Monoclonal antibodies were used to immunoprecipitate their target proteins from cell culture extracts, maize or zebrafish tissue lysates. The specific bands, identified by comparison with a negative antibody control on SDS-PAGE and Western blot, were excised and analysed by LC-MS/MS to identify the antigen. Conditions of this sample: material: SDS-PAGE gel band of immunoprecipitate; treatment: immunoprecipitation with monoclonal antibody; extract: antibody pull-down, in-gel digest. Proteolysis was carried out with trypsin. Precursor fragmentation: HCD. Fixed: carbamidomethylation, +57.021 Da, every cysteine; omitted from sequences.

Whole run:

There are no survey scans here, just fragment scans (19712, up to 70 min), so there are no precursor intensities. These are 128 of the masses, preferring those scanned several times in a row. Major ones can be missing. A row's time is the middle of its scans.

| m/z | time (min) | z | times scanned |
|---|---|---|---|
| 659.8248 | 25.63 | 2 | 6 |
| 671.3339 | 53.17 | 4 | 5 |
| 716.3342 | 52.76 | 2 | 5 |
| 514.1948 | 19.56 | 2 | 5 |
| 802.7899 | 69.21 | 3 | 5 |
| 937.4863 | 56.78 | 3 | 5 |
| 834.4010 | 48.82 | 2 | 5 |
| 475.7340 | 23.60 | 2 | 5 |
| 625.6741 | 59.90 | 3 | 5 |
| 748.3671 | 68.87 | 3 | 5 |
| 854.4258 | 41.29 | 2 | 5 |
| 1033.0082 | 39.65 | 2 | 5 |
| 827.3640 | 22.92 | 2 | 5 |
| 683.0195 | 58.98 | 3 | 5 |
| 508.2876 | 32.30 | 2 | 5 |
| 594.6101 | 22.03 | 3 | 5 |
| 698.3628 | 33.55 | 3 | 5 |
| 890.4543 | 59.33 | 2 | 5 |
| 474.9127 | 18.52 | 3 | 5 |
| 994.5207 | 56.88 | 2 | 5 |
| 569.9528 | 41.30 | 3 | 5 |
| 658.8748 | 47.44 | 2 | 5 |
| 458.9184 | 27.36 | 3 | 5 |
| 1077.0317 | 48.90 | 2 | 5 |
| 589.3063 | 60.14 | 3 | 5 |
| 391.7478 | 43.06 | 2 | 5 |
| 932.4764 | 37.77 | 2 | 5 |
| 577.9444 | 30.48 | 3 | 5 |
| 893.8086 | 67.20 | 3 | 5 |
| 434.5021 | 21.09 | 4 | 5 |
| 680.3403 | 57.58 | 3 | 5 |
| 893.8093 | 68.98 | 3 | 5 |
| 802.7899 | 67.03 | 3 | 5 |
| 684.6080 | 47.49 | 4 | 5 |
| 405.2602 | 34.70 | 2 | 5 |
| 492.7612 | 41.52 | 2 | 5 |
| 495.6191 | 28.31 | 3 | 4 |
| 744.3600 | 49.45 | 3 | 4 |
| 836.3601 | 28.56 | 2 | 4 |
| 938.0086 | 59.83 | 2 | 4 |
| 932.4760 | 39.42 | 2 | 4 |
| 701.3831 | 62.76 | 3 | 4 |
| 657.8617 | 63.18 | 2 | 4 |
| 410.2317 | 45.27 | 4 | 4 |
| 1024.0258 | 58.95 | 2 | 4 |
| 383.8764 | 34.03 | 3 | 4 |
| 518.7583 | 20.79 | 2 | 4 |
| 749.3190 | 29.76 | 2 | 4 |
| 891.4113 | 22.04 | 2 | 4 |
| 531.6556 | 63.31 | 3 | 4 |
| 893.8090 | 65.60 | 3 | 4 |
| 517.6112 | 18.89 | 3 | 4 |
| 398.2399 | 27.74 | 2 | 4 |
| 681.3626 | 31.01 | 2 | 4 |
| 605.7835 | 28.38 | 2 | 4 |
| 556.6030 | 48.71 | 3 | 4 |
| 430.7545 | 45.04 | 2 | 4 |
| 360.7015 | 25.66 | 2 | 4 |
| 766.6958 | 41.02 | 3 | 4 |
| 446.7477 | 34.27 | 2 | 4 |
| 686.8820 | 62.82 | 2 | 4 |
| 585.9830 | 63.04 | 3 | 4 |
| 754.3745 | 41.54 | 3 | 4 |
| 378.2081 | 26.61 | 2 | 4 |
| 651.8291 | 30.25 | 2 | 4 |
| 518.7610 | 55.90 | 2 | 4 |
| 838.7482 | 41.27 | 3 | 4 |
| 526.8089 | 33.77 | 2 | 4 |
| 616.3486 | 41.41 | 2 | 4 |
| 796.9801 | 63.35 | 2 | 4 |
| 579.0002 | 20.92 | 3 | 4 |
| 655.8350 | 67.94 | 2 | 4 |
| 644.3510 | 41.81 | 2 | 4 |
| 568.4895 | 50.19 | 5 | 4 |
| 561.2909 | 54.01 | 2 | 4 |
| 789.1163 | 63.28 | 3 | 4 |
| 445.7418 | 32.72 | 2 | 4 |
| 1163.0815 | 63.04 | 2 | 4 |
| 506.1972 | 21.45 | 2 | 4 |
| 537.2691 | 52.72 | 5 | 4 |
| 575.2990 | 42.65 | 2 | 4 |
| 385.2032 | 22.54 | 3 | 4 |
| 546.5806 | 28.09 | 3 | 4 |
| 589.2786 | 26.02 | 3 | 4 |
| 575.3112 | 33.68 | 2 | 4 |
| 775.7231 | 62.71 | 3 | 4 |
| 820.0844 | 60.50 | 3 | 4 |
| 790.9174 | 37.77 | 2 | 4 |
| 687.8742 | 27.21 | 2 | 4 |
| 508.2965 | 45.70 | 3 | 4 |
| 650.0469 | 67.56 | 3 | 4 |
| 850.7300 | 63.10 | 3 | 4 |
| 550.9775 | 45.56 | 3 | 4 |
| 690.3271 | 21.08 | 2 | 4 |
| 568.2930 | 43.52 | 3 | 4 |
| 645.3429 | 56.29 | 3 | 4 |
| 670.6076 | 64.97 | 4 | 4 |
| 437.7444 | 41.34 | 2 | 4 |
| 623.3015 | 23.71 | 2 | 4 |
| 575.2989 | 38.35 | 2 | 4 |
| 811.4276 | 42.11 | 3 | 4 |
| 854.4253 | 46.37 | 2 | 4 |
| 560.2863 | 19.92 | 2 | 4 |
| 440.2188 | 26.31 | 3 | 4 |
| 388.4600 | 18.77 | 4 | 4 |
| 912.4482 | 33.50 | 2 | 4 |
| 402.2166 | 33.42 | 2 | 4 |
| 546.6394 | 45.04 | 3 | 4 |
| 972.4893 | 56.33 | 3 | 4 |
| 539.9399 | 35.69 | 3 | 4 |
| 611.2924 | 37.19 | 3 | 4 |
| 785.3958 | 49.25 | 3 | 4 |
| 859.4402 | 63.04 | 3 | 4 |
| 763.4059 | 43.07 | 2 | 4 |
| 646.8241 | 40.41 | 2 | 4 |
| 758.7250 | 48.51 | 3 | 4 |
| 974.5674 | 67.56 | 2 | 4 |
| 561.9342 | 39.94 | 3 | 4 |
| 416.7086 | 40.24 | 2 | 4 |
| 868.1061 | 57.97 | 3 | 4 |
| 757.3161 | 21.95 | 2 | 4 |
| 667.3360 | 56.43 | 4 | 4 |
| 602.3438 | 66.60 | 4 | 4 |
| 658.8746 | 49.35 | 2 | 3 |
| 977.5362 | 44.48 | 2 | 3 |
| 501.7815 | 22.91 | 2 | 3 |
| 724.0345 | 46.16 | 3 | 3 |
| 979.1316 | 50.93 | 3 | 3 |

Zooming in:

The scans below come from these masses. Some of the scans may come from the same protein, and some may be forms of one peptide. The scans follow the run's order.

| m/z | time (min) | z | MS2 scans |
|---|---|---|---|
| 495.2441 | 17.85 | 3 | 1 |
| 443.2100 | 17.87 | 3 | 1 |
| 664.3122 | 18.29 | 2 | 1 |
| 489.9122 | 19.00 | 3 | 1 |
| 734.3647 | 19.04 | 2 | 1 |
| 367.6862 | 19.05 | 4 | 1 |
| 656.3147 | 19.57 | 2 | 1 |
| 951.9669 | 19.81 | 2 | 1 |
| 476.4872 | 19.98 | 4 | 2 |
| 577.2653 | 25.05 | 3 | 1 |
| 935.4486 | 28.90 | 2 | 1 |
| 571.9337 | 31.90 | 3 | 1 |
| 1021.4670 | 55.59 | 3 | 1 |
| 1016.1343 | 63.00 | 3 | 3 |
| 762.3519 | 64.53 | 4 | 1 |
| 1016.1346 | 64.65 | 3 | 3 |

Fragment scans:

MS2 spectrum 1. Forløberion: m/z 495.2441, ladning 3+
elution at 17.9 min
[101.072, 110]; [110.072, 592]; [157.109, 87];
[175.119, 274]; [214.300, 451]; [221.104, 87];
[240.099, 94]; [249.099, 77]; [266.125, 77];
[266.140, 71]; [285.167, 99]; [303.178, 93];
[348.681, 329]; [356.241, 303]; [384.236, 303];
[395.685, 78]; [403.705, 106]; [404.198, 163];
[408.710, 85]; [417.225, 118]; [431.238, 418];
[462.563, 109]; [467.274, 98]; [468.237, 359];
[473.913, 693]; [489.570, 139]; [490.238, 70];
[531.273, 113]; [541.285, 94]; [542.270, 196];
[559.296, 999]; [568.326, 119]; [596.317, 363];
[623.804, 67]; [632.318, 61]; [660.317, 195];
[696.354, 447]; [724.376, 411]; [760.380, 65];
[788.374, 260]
Annotation: y_1 +R at 175.119, y_2 +Q at 303.178, y_3 +Q at 431.238, y_4 +Q at 559.296, y_5 +H at 696.354, y_5++ at 348.681, b_2 +RQ at 285.167, b_3 +V at 384.236, b_4 +M(ox) at 531.273, b_4++ at 266.140, b_5 +E at 660.317, b_6 +Q at 788.374, y_1-H2O at 157.109, y_4-H2O at 541.285, y_4-NH3 at 542.270, y_6-NH3++ at 404.198, b_4-CH4SO at 467.274, b_5-CH4SO at 596.317, b_6-CH4SO at 724.376, a_3 at 356.241, a_5 at 632.318, a_6 at 760.380, prec-CH4SO+++ at 473.913, prec-NH3+++ at 489.570, int(QH) at 266.125, imm Q at 101.072, imm H at 110.072
Proposed peptides:
  RQVM(ox)EQHQQQR, very strong, 99%
From: Ena/VASP-like protein (EVL, Q9UI08, Homo sapiens)

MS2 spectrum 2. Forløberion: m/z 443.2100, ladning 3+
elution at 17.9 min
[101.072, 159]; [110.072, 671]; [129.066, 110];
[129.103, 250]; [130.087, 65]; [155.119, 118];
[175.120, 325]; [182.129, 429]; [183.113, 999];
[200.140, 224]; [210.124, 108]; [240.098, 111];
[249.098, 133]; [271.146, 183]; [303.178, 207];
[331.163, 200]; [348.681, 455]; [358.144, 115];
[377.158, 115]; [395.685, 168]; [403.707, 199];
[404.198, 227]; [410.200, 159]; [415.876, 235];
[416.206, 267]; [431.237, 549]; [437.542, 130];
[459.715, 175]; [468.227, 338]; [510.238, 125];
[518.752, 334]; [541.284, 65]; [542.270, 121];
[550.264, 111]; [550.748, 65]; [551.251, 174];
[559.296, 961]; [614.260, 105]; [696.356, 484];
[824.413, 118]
Compared with scan 1, the neutral mass is about 156.10 Da lighter. The peaks in common include that scan's y_1, y_2, y_3, y_4, y_5 and y_5++.
Annotation: y_1 +R at 175.120, y_2 +Q at 303.178, y_3 +Q at 431.237, y_4 +Q at 559.296, y_5 +H at 696.356, y_5++ at 348.681, y_6 +Q at 824.413, y_8++ +M(ox)E at 550.748, y_4-H2O at 541.284, y_4-NH3 at 542.270, y_6-NH3++ at 404.198, y_7-H2O++ at 468.227, y_8-CH4SO++ at 518.752, b_2-H2O at 210.124, b_3-NH3 at 358.144, b_5-H2O at 614.260, a_1 at 101.072, a_2 at 200.140, imm H at 110.072
Proposed peptides:
  QVM(ox)EQHQQQR, very strong, 99%
From: Ena/VASP-like protein (EVL, Q9UI08, Homo sapiens)

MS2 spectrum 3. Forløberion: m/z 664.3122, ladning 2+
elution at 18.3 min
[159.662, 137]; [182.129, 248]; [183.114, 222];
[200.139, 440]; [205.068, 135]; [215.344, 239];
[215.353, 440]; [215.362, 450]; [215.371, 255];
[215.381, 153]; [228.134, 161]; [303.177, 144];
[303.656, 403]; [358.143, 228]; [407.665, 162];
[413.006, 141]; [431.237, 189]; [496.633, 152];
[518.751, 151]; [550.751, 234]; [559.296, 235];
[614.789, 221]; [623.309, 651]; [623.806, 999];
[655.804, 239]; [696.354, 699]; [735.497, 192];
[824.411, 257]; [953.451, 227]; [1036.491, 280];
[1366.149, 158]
The same neutral mass as scan 2, at another charge and at about the same time. The peaks in common include scan 2's y_2, y_3, y_4, y_5, y_6 and y_8++.
Annotation: y_2 +QR at 303.177, y_3 +Q at 431.237, y_4 +Q at 559.296, y_5 +H at 696.354, y_6 +Q at 824.411, y_7 +E at 953.451, y_8++ +M(ox) at 550.751, b_2 +QV at 228.134, y_8-CH4SO at 1036.491, y_8-CH4SO++ at 518.751, b_3-NH3 at 358.143, a_2 at 200.139, prec-NH3++ at 655.804
Proposed peptides:
  QVM(ox)EQHQQQR, very strong, 99%
From: Ena/VASP-like protein (EVL, Q9UI08, Homo sapiens)

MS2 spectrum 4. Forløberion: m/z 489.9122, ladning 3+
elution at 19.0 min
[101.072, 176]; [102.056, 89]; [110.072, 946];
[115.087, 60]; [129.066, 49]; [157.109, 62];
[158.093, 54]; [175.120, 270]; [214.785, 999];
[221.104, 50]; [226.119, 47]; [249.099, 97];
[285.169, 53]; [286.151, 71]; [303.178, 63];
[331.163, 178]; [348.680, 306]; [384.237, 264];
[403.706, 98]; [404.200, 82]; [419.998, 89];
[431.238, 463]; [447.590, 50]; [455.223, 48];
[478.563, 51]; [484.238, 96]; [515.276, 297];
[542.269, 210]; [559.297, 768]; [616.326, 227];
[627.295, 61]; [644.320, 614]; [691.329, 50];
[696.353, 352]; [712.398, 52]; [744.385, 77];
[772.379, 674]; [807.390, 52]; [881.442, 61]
Compared with scan 1, this peptide measures about 16.00 Da lighter. Recurring here: scan 1's b_2, b_3, y_1, y_2, y_3, y_4, y_5 and y_5++. Shifted by that mass: scan 1's b_4 to 515.276, b_5 to 644.320, b_6 to 772.379.
Annotation: y_1 +R at 175.120, y_2 +Q at 303.178, y_3 +Q at 431.238, y_4 +Q at 559.297, y_5 +H at 696.353, y_5++ at 348.680, b_2 +RQ at 285.169, b_3 +V at 384.237, b_4 +M at 515.276, b_5 +E at 644.320, b_6 +Q at 772.379, b_7++ +H at 455.223, y_1-H2O at 157.109, y_1-NH3 at 158.093, y_2-NH3 at 286.151, y_4-NH3 at 542.269, y_6-NH3 at 807.390, y_6-NH3++ at 404.200, b_5-NH3 at 627.295, a_5 at 616.326, a_6 at 744.385, prec-NH3+++ at 484.238, imm Q at 101.072, imm E at 102.056, imm H at 110.072
Proposed peptides:
  RQVMEQHQQQR, very strong, 99%
From: Ena/VASP-like protein (EVL, Q9UI08, Homo sapiens)

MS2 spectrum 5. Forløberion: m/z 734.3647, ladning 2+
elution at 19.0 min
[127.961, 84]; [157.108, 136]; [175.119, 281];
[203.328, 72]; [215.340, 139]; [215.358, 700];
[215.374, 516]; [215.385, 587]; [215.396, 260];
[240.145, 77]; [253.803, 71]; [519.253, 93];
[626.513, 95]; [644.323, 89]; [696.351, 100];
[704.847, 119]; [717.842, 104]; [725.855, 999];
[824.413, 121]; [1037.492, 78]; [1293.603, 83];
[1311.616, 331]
Same neutral mass as scan 4, in a different charge state and at about the same time. Recurring here: that scan's b_5, y_1 and y_5.
Annotation: y_1 +R at 175.119, y_5 at 696.351, y_6 +Q at 824.413, y_10 at 1311.616, b_5 at 644.323, b_8 +QHQ at 1037.492, b_8++ at 519.253, b_10 +QQ at 1293.603, y_1-H2O at 157.108, prec-NH3++ at 725.855
Proposed peptides:
  RQVMEQHQQQR, very strong, 99%
From: Ena/VASP-like protein (EVL, Q9UI08, Homo sapiens)

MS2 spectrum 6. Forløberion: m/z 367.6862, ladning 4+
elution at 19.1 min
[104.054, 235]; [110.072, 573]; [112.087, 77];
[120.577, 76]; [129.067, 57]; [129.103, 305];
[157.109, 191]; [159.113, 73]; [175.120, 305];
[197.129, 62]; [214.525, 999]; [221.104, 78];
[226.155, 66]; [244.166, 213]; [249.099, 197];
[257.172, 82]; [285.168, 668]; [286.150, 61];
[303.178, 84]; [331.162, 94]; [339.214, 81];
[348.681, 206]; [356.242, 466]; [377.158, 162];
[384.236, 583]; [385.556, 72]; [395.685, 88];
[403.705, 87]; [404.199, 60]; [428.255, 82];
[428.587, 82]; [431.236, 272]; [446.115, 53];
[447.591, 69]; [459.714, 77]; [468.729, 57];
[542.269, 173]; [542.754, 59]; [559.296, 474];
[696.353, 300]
Same neutral mass as scan 4, at another charge and at about the same time. The peaks in common include that scan's b_2, b_3, y_1, y_2, y_3, y_4, y_5 and y_5++.
Annotation: y_1 +R at 175.120, y_2 +Q at 303.178, y_3 +Q at 431.236, y_4 +Q at 559.296, y_5 +H at 696.353, y_5++ at 348.681, y_8++ +MEQ at 542.754, b_2 +RQ at 285.168, b_3 +V at 384.236, y_1-H2O at 157.109, y_2-NH3 at 286.150, y_4-NH3 at 542.269, y_6-NH3++ at 404.199, a_2 at 257.172, a_3 at 356.242, imm M at 104.054, imm H at 110.072, imm R-NH3 at 112.087
Proposed peptides:
  RQVMEQHQQQR, very strong, 99%
From: Ena/VASP-like protein (EVL, Q9UI08, Homo sapiens)

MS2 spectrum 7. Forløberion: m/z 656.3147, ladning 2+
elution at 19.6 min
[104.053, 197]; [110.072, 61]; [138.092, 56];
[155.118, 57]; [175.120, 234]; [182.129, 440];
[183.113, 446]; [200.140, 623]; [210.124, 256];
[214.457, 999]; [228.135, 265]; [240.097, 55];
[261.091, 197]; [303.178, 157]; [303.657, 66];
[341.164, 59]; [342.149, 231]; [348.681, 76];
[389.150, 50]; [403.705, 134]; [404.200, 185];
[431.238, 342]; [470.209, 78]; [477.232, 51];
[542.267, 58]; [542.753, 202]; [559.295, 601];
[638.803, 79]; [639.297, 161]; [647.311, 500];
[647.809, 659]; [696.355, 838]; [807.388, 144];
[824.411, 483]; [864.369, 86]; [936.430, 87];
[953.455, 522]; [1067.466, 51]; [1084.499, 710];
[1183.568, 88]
Relative to scan 2, this peptide measures about 15.99 Da lighter. Shared peaks include that scan's y_1, y_2, y_3, y_4, y_5, y_5++ and y_6. Shifted by that mass, divided by the ion's charge: scan 2's y_8++ to 542.753.
Annotation: y_1 +R at 175.120, y_2 +Q at 303.178, y_3 +Q at 431.238, y_4 +Q at 559.295, y_5 +H at 696.355, y_5++ at 348.681, y_6 +Q at 824.411, y_7 +E at 953.455, y_7++ at 477.232, y_8 +M at 1084.499, y_8++ at 542.753, y_9 +V at 1183.568, b_2 +QV at 228.135, y_4-NH3 at 542.267, y_6-NH3 at 807.388, y_6-NH3++ at 404.200, y_7-NH3 at 936.430, y_8-NH3 at 1067.466, b_2-H2O at 210.124, b_3-H2O at 341.164, b_3-NH3 at 342.149, b_4-H2O at 470.209, b_7-NH3 at 864.369, a_2 at 200.140, prec-H2O++ at 647.311, prec-NH3++ at 647.809, int(ME) at 261.091, int(MEQ) at 389.150, imm M at 104.053, imm H at 110.072
Proposed peptides:
  QVMEQHQQQR, very strong, 99%
From: Ena/VASP-like protein (EVL, Q9UI08, Homo sapiens)

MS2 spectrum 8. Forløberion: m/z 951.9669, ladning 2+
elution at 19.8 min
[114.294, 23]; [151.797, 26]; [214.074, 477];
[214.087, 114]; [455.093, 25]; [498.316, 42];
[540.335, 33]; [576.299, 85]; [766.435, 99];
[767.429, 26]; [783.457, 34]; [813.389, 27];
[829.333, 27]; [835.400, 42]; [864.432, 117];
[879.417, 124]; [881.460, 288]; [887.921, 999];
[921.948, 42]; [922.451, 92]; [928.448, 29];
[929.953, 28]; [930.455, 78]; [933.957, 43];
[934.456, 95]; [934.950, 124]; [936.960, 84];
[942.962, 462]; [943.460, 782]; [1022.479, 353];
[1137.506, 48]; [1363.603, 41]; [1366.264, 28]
Annotation: y_6 at 576.299, y_12 at 1022.479, y_13 +D at 1137.506, y_15 +PE at 1363.603, b_4 at 540.335, b_6 +PE at 766.435, b_7 +D at 881.460, b_17++ at 835.400, b_7-NH3 at 864.432, prec-H2O++ at 942.962, prec-NH3++ at 943.460
Proposed peptides:
  RVQRPEDASGGSSPSGTSK, strong, 90%
From: Ena/VASP-like protein (EVL, Q9UI08, Homo sapiens)

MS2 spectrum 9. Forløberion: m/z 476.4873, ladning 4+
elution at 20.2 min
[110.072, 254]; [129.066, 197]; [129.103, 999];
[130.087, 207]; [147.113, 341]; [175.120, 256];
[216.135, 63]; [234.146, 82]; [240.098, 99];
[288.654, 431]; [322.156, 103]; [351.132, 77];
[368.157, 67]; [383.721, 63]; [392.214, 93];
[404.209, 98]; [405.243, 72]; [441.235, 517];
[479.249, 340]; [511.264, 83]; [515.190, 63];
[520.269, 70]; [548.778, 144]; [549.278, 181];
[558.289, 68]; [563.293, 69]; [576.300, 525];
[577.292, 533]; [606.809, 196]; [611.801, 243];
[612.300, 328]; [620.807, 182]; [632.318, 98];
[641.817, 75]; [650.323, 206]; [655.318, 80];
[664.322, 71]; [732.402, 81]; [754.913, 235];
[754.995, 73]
Annotation: y_1 +K at 147.113, y_2 +S at 234.146, y_4 +GT at 392.214, y_5 +S at 479.249, y_6 +P at 576.300, y_6++ at 288.654, b_6++ at 383.721, b_7++ +D at 441.235, b_9++ +AS at 520.269, b_10++ +G at 548.778, b_11++ +G at 577.292, b_12++ +S at 620.807, b_13++ +S at 664.322, y_1-H2O at 129.103, y_1-NH3 at 130.087, y_2-H2O at 216.135, y_6-H2O at 558.289, b_9-H2O++ at 511.264, b_12-H2O++ at 611.801, b_13-H2O++ at 655.318, b_10++ isotope at 549.278, b_12-H2O++ isotope at 612.300
Proposed peptides:
  RVQRPEDASGGSSPSGTSK, very strong, 99%
From: Ena/VASP-like protein (EVL, Q9UI08, Homo sapiens)

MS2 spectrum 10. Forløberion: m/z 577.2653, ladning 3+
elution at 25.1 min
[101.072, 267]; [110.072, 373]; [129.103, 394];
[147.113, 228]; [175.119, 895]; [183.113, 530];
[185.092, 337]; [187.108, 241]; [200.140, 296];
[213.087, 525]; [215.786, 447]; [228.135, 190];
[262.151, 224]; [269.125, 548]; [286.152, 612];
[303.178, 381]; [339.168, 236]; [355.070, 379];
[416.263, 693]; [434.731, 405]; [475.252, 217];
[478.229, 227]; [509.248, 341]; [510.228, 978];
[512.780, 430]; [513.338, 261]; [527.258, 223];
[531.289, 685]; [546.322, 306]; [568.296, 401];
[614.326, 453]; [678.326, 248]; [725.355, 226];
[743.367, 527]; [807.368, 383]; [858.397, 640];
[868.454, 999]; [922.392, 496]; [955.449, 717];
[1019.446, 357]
Annotation: y_1 +R at 175.119, y_2 +Q at 303.178, y_3 +I at 416.263, y_4 +D at 531.289, y_5 +M(ox) at 678.326, y_6 +E at 807.368, y_7 +D at 922.392, y_8 +P at 1019.446, y_8++ at 510.228, b_2 +QV at 228.135, b_5 +QNG at 527.258, y_2-NH3 at 286.152, y_5-CH4SO at 614.326, y_6-CH4SO at 743.367, y_7-CH4SO at 858.397, y_8-CH4SO at 955.449, y_8-CH4SO++ at 478.229, b_3-NH3 at 339.168, b_5-H2O at 509.248, a_1 at 101.072, a_2 at 200.140, int(PS) at 185.092, int(PD) at 213.087, int(NGP) at 269.125
Proposed peptides:
  QVQNGPSPDEM(ox)DIQR, very strong, 99%
From: Ena/VASP-like protein (EVL, Q9UI08, Homo sapiens)

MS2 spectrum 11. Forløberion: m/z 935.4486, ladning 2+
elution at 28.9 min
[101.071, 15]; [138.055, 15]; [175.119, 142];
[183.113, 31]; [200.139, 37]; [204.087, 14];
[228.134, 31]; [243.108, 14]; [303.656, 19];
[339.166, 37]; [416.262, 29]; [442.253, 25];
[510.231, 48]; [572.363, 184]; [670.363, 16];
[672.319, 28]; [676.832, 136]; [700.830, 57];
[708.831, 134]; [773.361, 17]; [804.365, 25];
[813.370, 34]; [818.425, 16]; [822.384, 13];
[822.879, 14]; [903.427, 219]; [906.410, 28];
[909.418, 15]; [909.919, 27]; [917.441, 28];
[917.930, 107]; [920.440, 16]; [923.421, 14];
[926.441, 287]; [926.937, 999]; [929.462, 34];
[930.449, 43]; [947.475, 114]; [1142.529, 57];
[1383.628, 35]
Relative to scan 10, the neutral mass is about 140.11 Da heavier. The peaks in common include scan 10's b_2 and y_1. Shifted by that mass: that scan's y_5 to 818.425 (y_6 here), y_6 to 947.475 (y_7 here).
Annotation: y_1 +R at 175.119, y_4 +IQR at 572.363, y_6 +MD at 818.425, y_7 +E at 947.475, y_11++ at 672.319, y_12++ +G at 700.830, b_2 +QV at 228.134, b_9 at 923.421, y_3-NH3 at 442.253, y_5-NH3 at 670.363, y_7-H2O at 929.462, y_7-NH3 at 930.449, y_9-NH3 at 1142.529, y_12-NH3 at 1383.628, y_14-NH3++ at 813.370, b_3-NH3 at 339.166, b_5-NH3 at 510.231, a_1 at 101.071, a_2 at 200.139, prec-H2O++ at 926.441, prec-NH3++ at 926.937, int(QN) at 243.108
Proposed peptides:
  QVQNGPSPDEMDIQRR, strong, 90%
From: Ena/VASP-like protein (EVL, Q9UI08, Homo sapiens)

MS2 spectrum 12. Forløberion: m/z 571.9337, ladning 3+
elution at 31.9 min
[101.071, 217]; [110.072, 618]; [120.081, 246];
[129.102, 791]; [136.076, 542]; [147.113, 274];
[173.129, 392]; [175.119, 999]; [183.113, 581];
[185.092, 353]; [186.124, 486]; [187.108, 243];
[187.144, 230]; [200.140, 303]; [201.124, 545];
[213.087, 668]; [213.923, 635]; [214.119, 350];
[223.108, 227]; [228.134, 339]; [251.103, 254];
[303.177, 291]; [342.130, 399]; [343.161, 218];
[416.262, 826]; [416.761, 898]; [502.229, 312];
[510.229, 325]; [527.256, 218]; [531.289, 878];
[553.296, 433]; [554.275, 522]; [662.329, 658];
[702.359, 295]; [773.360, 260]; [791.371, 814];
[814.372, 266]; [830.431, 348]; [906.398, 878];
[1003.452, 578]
Relative to scan 10, this peptide measures about 15.99 Da lighter. Recurring here: scan 10's b_2, b_5, y_1, y_2, y_3 and y_4. Shifted by that mass, divided by the ion's charge: scan 10's y_5 to 662.329, y_6 to 791.371, y_7 to 906.398, y_8 to 1003.452, y_8++ to 502.229.
Annotation: y_1 +R at 175.119, y_2 +Q at 303.177, y_3 +I at 416.262, y_4 +D at 531.289, y_5 +M at 662.329, y_6 +E at 791.371, y_7 +D at 906.398, y_8 +P at 1003.452, y_8++ at 502.229, b_2 +QV at 228.134, b_5 +QNG at 527.256, y_6-H2O at 773.360, b_5-NH3 at 510.229, a_1 at 101.071, a_2 at 200.140, int(PS) at 185.092, int(PD) at 213.087, int(PDE) at 342.130
Proposed peptides:
  QVQNGPSPDEMDIQR, very strong, 99%
From: Ena/VASP-like protein (EVL, Q9UI08, Homo sapiens)

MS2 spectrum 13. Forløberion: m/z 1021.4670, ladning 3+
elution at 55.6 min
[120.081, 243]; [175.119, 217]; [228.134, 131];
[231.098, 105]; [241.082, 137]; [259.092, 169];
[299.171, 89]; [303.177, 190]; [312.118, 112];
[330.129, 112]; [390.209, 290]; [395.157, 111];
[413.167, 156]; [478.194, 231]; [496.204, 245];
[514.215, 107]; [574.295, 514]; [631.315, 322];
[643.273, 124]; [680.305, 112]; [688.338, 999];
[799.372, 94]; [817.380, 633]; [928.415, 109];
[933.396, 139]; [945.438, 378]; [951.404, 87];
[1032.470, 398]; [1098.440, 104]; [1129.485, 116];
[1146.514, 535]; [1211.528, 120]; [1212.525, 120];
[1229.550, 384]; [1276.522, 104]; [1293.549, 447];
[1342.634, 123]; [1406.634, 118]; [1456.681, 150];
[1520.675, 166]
Annotation: y_1 +R at 175.119, y_2 +Q at 303.177, y_3 +S at 390.209, y_5 +PS at 574.295, y_6 +G at 631.315, y_7 +G at 688.338, y_8 +E at 817.380, y_9 +Q at 945.438, y_10 +S at 1032.470, y_11 +N at 1146.514, y_12 +M(ox) at 1293.549, y_13 +I at 1406.634, y_14 +N at 1520.675, b_2 +EE at 259.092, b_3 +A at 330.129, b_9 at 951.404, b_10 +M(ox) at 1098.440, b_11 +L at 1211.528, y_8-H2O at 799.372, y_9-NH3 at 928.415, y_11-NH3 at 1129.485, y_12-CH4SO at 1229.550, y_12-NH3 at 1276.522, y_13-CH4SO at 1342.634, y_14-CH4SO at 1456.681, b_2-H2O at 241.082, b_3-H2O at 312.118, b_4-H2O at 413.167, b_5-H2O at 514.215, b_9-H2O at 933.396, a_2 at 231.098, int(LN) at 228.134, int(ALN) at 299.171, imm F at 120.081, b_11 isotope at 1212.525
Proposed peptides:
  EEATTFSNAM(ox)LFALNIM(ox)NSQEGGPSSQR, very strong, 99%
From: Ena/VASP-like protein (EVL, Q9UI08, Homo sapiens)

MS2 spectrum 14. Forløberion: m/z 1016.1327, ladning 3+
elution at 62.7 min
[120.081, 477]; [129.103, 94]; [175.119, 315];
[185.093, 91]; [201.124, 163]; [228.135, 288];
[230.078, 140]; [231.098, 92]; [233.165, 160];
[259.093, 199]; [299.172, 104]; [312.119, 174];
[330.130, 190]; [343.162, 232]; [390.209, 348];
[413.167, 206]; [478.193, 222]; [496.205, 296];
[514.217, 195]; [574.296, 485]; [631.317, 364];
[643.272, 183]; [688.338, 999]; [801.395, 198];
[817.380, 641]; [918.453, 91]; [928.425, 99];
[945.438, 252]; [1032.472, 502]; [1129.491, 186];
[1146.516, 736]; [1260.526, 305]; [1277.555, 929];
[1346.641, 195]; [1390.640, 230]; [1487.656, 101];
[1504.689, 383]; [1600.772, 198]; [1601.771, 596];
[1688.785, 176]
Relative to scan 13, this peptide measures about 16.00 Da lighter. The peaks in common include scan 13's y_3, y_5, y_6, y_7, y_8, y_9, y_10 and y_11. Moved by the same mass: that scan's y_12 to 1277.555, y_13 to 1390.640, y_14 to 1504.689.
Annotation: y_1 +R at 175.119, y_3 +SQ at 390.209, y_5 +PS at 574.296, y_6 +G at 631.317, y_7 +G at 688.338, y_8 +E at 817.380, y_9 +Q at 945.438, y_10 +S at 1032.472, y_11 +N at 1146.516, y_12 +M at 1277.555, y_13 +I at 1390.640, y_14 +N at 1504.689, b_2 +EE at 259.093, b_3 +A at 330.130, y_11-NH3 at 1129.491, y_12-NH3 at 1260.526, y_14-NH3 at 1487.656, b_3-H2O at 312.119, b_4-H2O at 413.167, b_5-H2O at 514.217, a_2 at 231.098, int(PS) at 185.093, int(LN) at 228.135, int(ALN) at 299.172, imm F at 120.081
Proposed peptides:
  EEATTFSNAM(ox)LFALNIMNSQEGGPSSQR, very strong, 99%
From: Ena/VASP-like protein (EVL, Q9UI08, Homo sapiens)

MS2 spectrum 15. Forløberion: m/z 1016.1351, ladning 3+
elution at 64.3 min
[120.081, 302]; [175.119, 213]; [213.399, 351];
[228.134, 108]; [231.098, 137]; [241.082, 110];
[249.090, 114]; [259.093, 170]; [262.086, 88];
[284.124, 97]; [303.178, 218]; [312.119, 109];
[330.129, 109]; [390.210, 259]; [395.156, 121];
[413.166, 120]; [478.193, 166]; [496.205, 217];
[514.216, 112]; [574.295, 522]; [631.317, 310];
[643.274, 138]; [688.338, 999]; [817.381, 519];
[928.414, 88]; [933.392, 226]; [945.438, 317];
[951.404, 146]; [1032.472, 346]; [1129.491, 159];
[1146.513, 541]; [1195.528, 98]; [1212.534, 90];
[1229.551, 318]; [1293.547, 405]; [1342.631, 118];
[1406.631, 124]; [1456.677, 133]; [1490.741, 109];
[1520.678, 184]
Same precursor as scan 14, but 2 min later. A modification may sit on another residue here, which would move the fragments between the two sites. The peaks in common include scan 14's y_3, y_5, y_6, y_7, y_8, y_9, y_10 and y_11.
Annotation: y_1 +R at 175.119, y_2 +Q at 303.178, y_3 +S at 390.210, y_5 +PS at 574.295, y_6 +G at 631.317, y_7 +G at 688.338, y_8 +E at 817.381, y_9 +Q at 945.438, y_10 +S at 1032.472, y_11 +N at 1146.513, y_12 +M(ox) at 1293.547, y_13 +I at 1406.631, y_14 +N at 1520.678, b_2 +EE at 259.093, b_3 +A at 330.129, b_9 at 951.404, b_11 +ML at 1195.528, y_9-NH3 at 928.414, y_11-NH3 at 1129.491, y_12-CH4SO at 1229.551, y_13-CH4SO at 1342.631, y_14-CH4SO at 1456.677, b_2-H2O at 241.082, b_3-H2O at 312.119, b_4-H2O at 413.166, b_5-H2O at 514.216, b_9-H2O at 933.392, a_2 at 231.098, int(LN) at 228.134, int(M(ox)N) at 262.086, imm F at 120.081
Proposed peptides:
  EEATTFSNAMLFALNIM(ox)NSQEGGPSSQR, very strong, 99%
From: Ena/VASP-like protein (EVL, Q9UI08, Homo sapiens)

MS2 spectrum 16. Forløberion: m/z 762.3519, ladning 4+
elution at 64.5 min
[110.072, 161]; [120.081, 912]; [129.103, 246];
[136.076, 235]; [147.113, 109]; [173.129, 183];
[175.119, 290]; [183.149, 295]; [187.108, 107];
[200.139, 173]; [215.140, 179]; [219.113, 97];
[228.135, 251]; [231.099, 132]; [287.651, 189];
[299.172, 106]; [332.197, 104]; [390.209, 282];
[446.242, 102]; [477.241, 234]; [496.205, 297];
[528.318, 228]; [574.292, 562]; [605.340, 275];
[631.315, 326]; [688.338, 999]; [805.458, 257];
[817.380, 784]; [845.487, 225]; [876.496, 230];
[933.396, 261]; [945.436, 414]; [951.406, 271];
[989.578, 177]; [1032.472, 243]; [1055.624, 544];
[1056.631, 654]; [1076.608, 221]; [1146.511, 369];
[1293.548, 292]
The same neutral mass as scan 14, at another charge, but 2 min later. A modification may sit on another residue here, which would move the fragments between the two sites. Shared peaks include scan 14's y_3, y_5, y_6, y_7, y_8, y_9, y_10 and y_11.
Annotation: y_1 +R at 175.119, y_3 +SQ at 390.209, y_4 +S at 477.241, y_5 +P at 574.292, y_5++ at 287.651, y_6 +G at 631.315, y_7 +G at 688.338, y_8 +E at 817.380, y_9 +Q at 945.436, y_10 +S at 1032.472, y_11 +N at 1146.511, y_12 +M(ox) at 1293.548, b_9 at 951.406, b_9-H2O at 933.396, a_2 at 231.099, int(LN-CO) at 200.139, int(FA) at 219.113, int(LN) at 228.135, int(ALN) at 299.172, int(LFA) at 332.197, int(FALN) at 446.242, imm F at 120.081
Proposed peptides:
  EEATTFSNAMLFALNIM(ox)NSQEGGPSSQR, moderate, 80%
  EEATTFSNAM(ox)LFALNIMNSQEGGPSSQR, very weak, 10%
Same sequence; the site is what is uncertain.
From: Ena/VASP-like protein (EVL, Q9UI08, Homo sapiens)

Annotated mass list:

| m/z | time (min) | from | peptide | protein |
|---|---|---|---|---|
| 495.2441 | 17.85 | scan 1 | RQVM(ox)EQHQQQR | EVL |
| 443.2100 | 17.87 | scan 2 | QVM(ox)EQHQQQR | EVL |
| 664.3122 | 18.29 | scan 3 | QVM(ox)EQHQQQR | EVL |
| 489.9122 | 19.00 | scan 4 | RQVMEQHQQQR | EVL |
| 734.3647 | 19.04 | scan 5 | RQVMEQHQQQR | EVL |
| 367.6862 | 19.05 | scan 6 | RQVMEQHQQQR | EVL |
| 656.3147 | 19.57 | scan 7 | QVMEQHQQQR | EVL |
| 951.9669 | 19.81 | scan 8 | RVQRPEDASGGSSPSGTSK | EVL |
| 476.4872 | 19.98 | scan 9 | RVQRPEDASGGSSPSGTSK | EVL |
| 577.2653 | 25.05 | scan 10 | QVQNGPSPDEM(ox)DIQR | EVL |
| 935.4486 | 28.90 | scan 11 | QVQNGPSPDEMDIQRR | EVL |
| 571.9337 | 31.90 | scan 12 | QVQNGPSPDEMDIQR | EVL |
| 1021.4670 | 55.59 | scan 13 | EEATTFSNAM(ox)LFALNIM(ox)NSQEGGPSSQR | EVL |
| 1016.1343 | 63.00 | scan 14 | EEATTFSNAM(ox)LFALNIMNSQEGGPSSQR | EVL |
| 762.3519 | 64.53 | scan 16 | EEATTFSNAMLFALNIM(ox)NSQEGGPSSQR (site uncertain) | EVL |
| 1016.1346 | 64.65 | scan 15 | EEATTFSNAMLFALNIM(ox)NSQEGGPSSQR | EVL |

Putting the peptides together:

- Scans 1, 2, 3, 4, 5, 6, 7, 8, 9, 10, 11, 12, 13, 14, 15 and 16: 6 peptides of Ena/VASP-like protein (EVL, Q9UI08, Homo sapiens). These scans cover residues 96-149 and 234-252 of its 416 residues.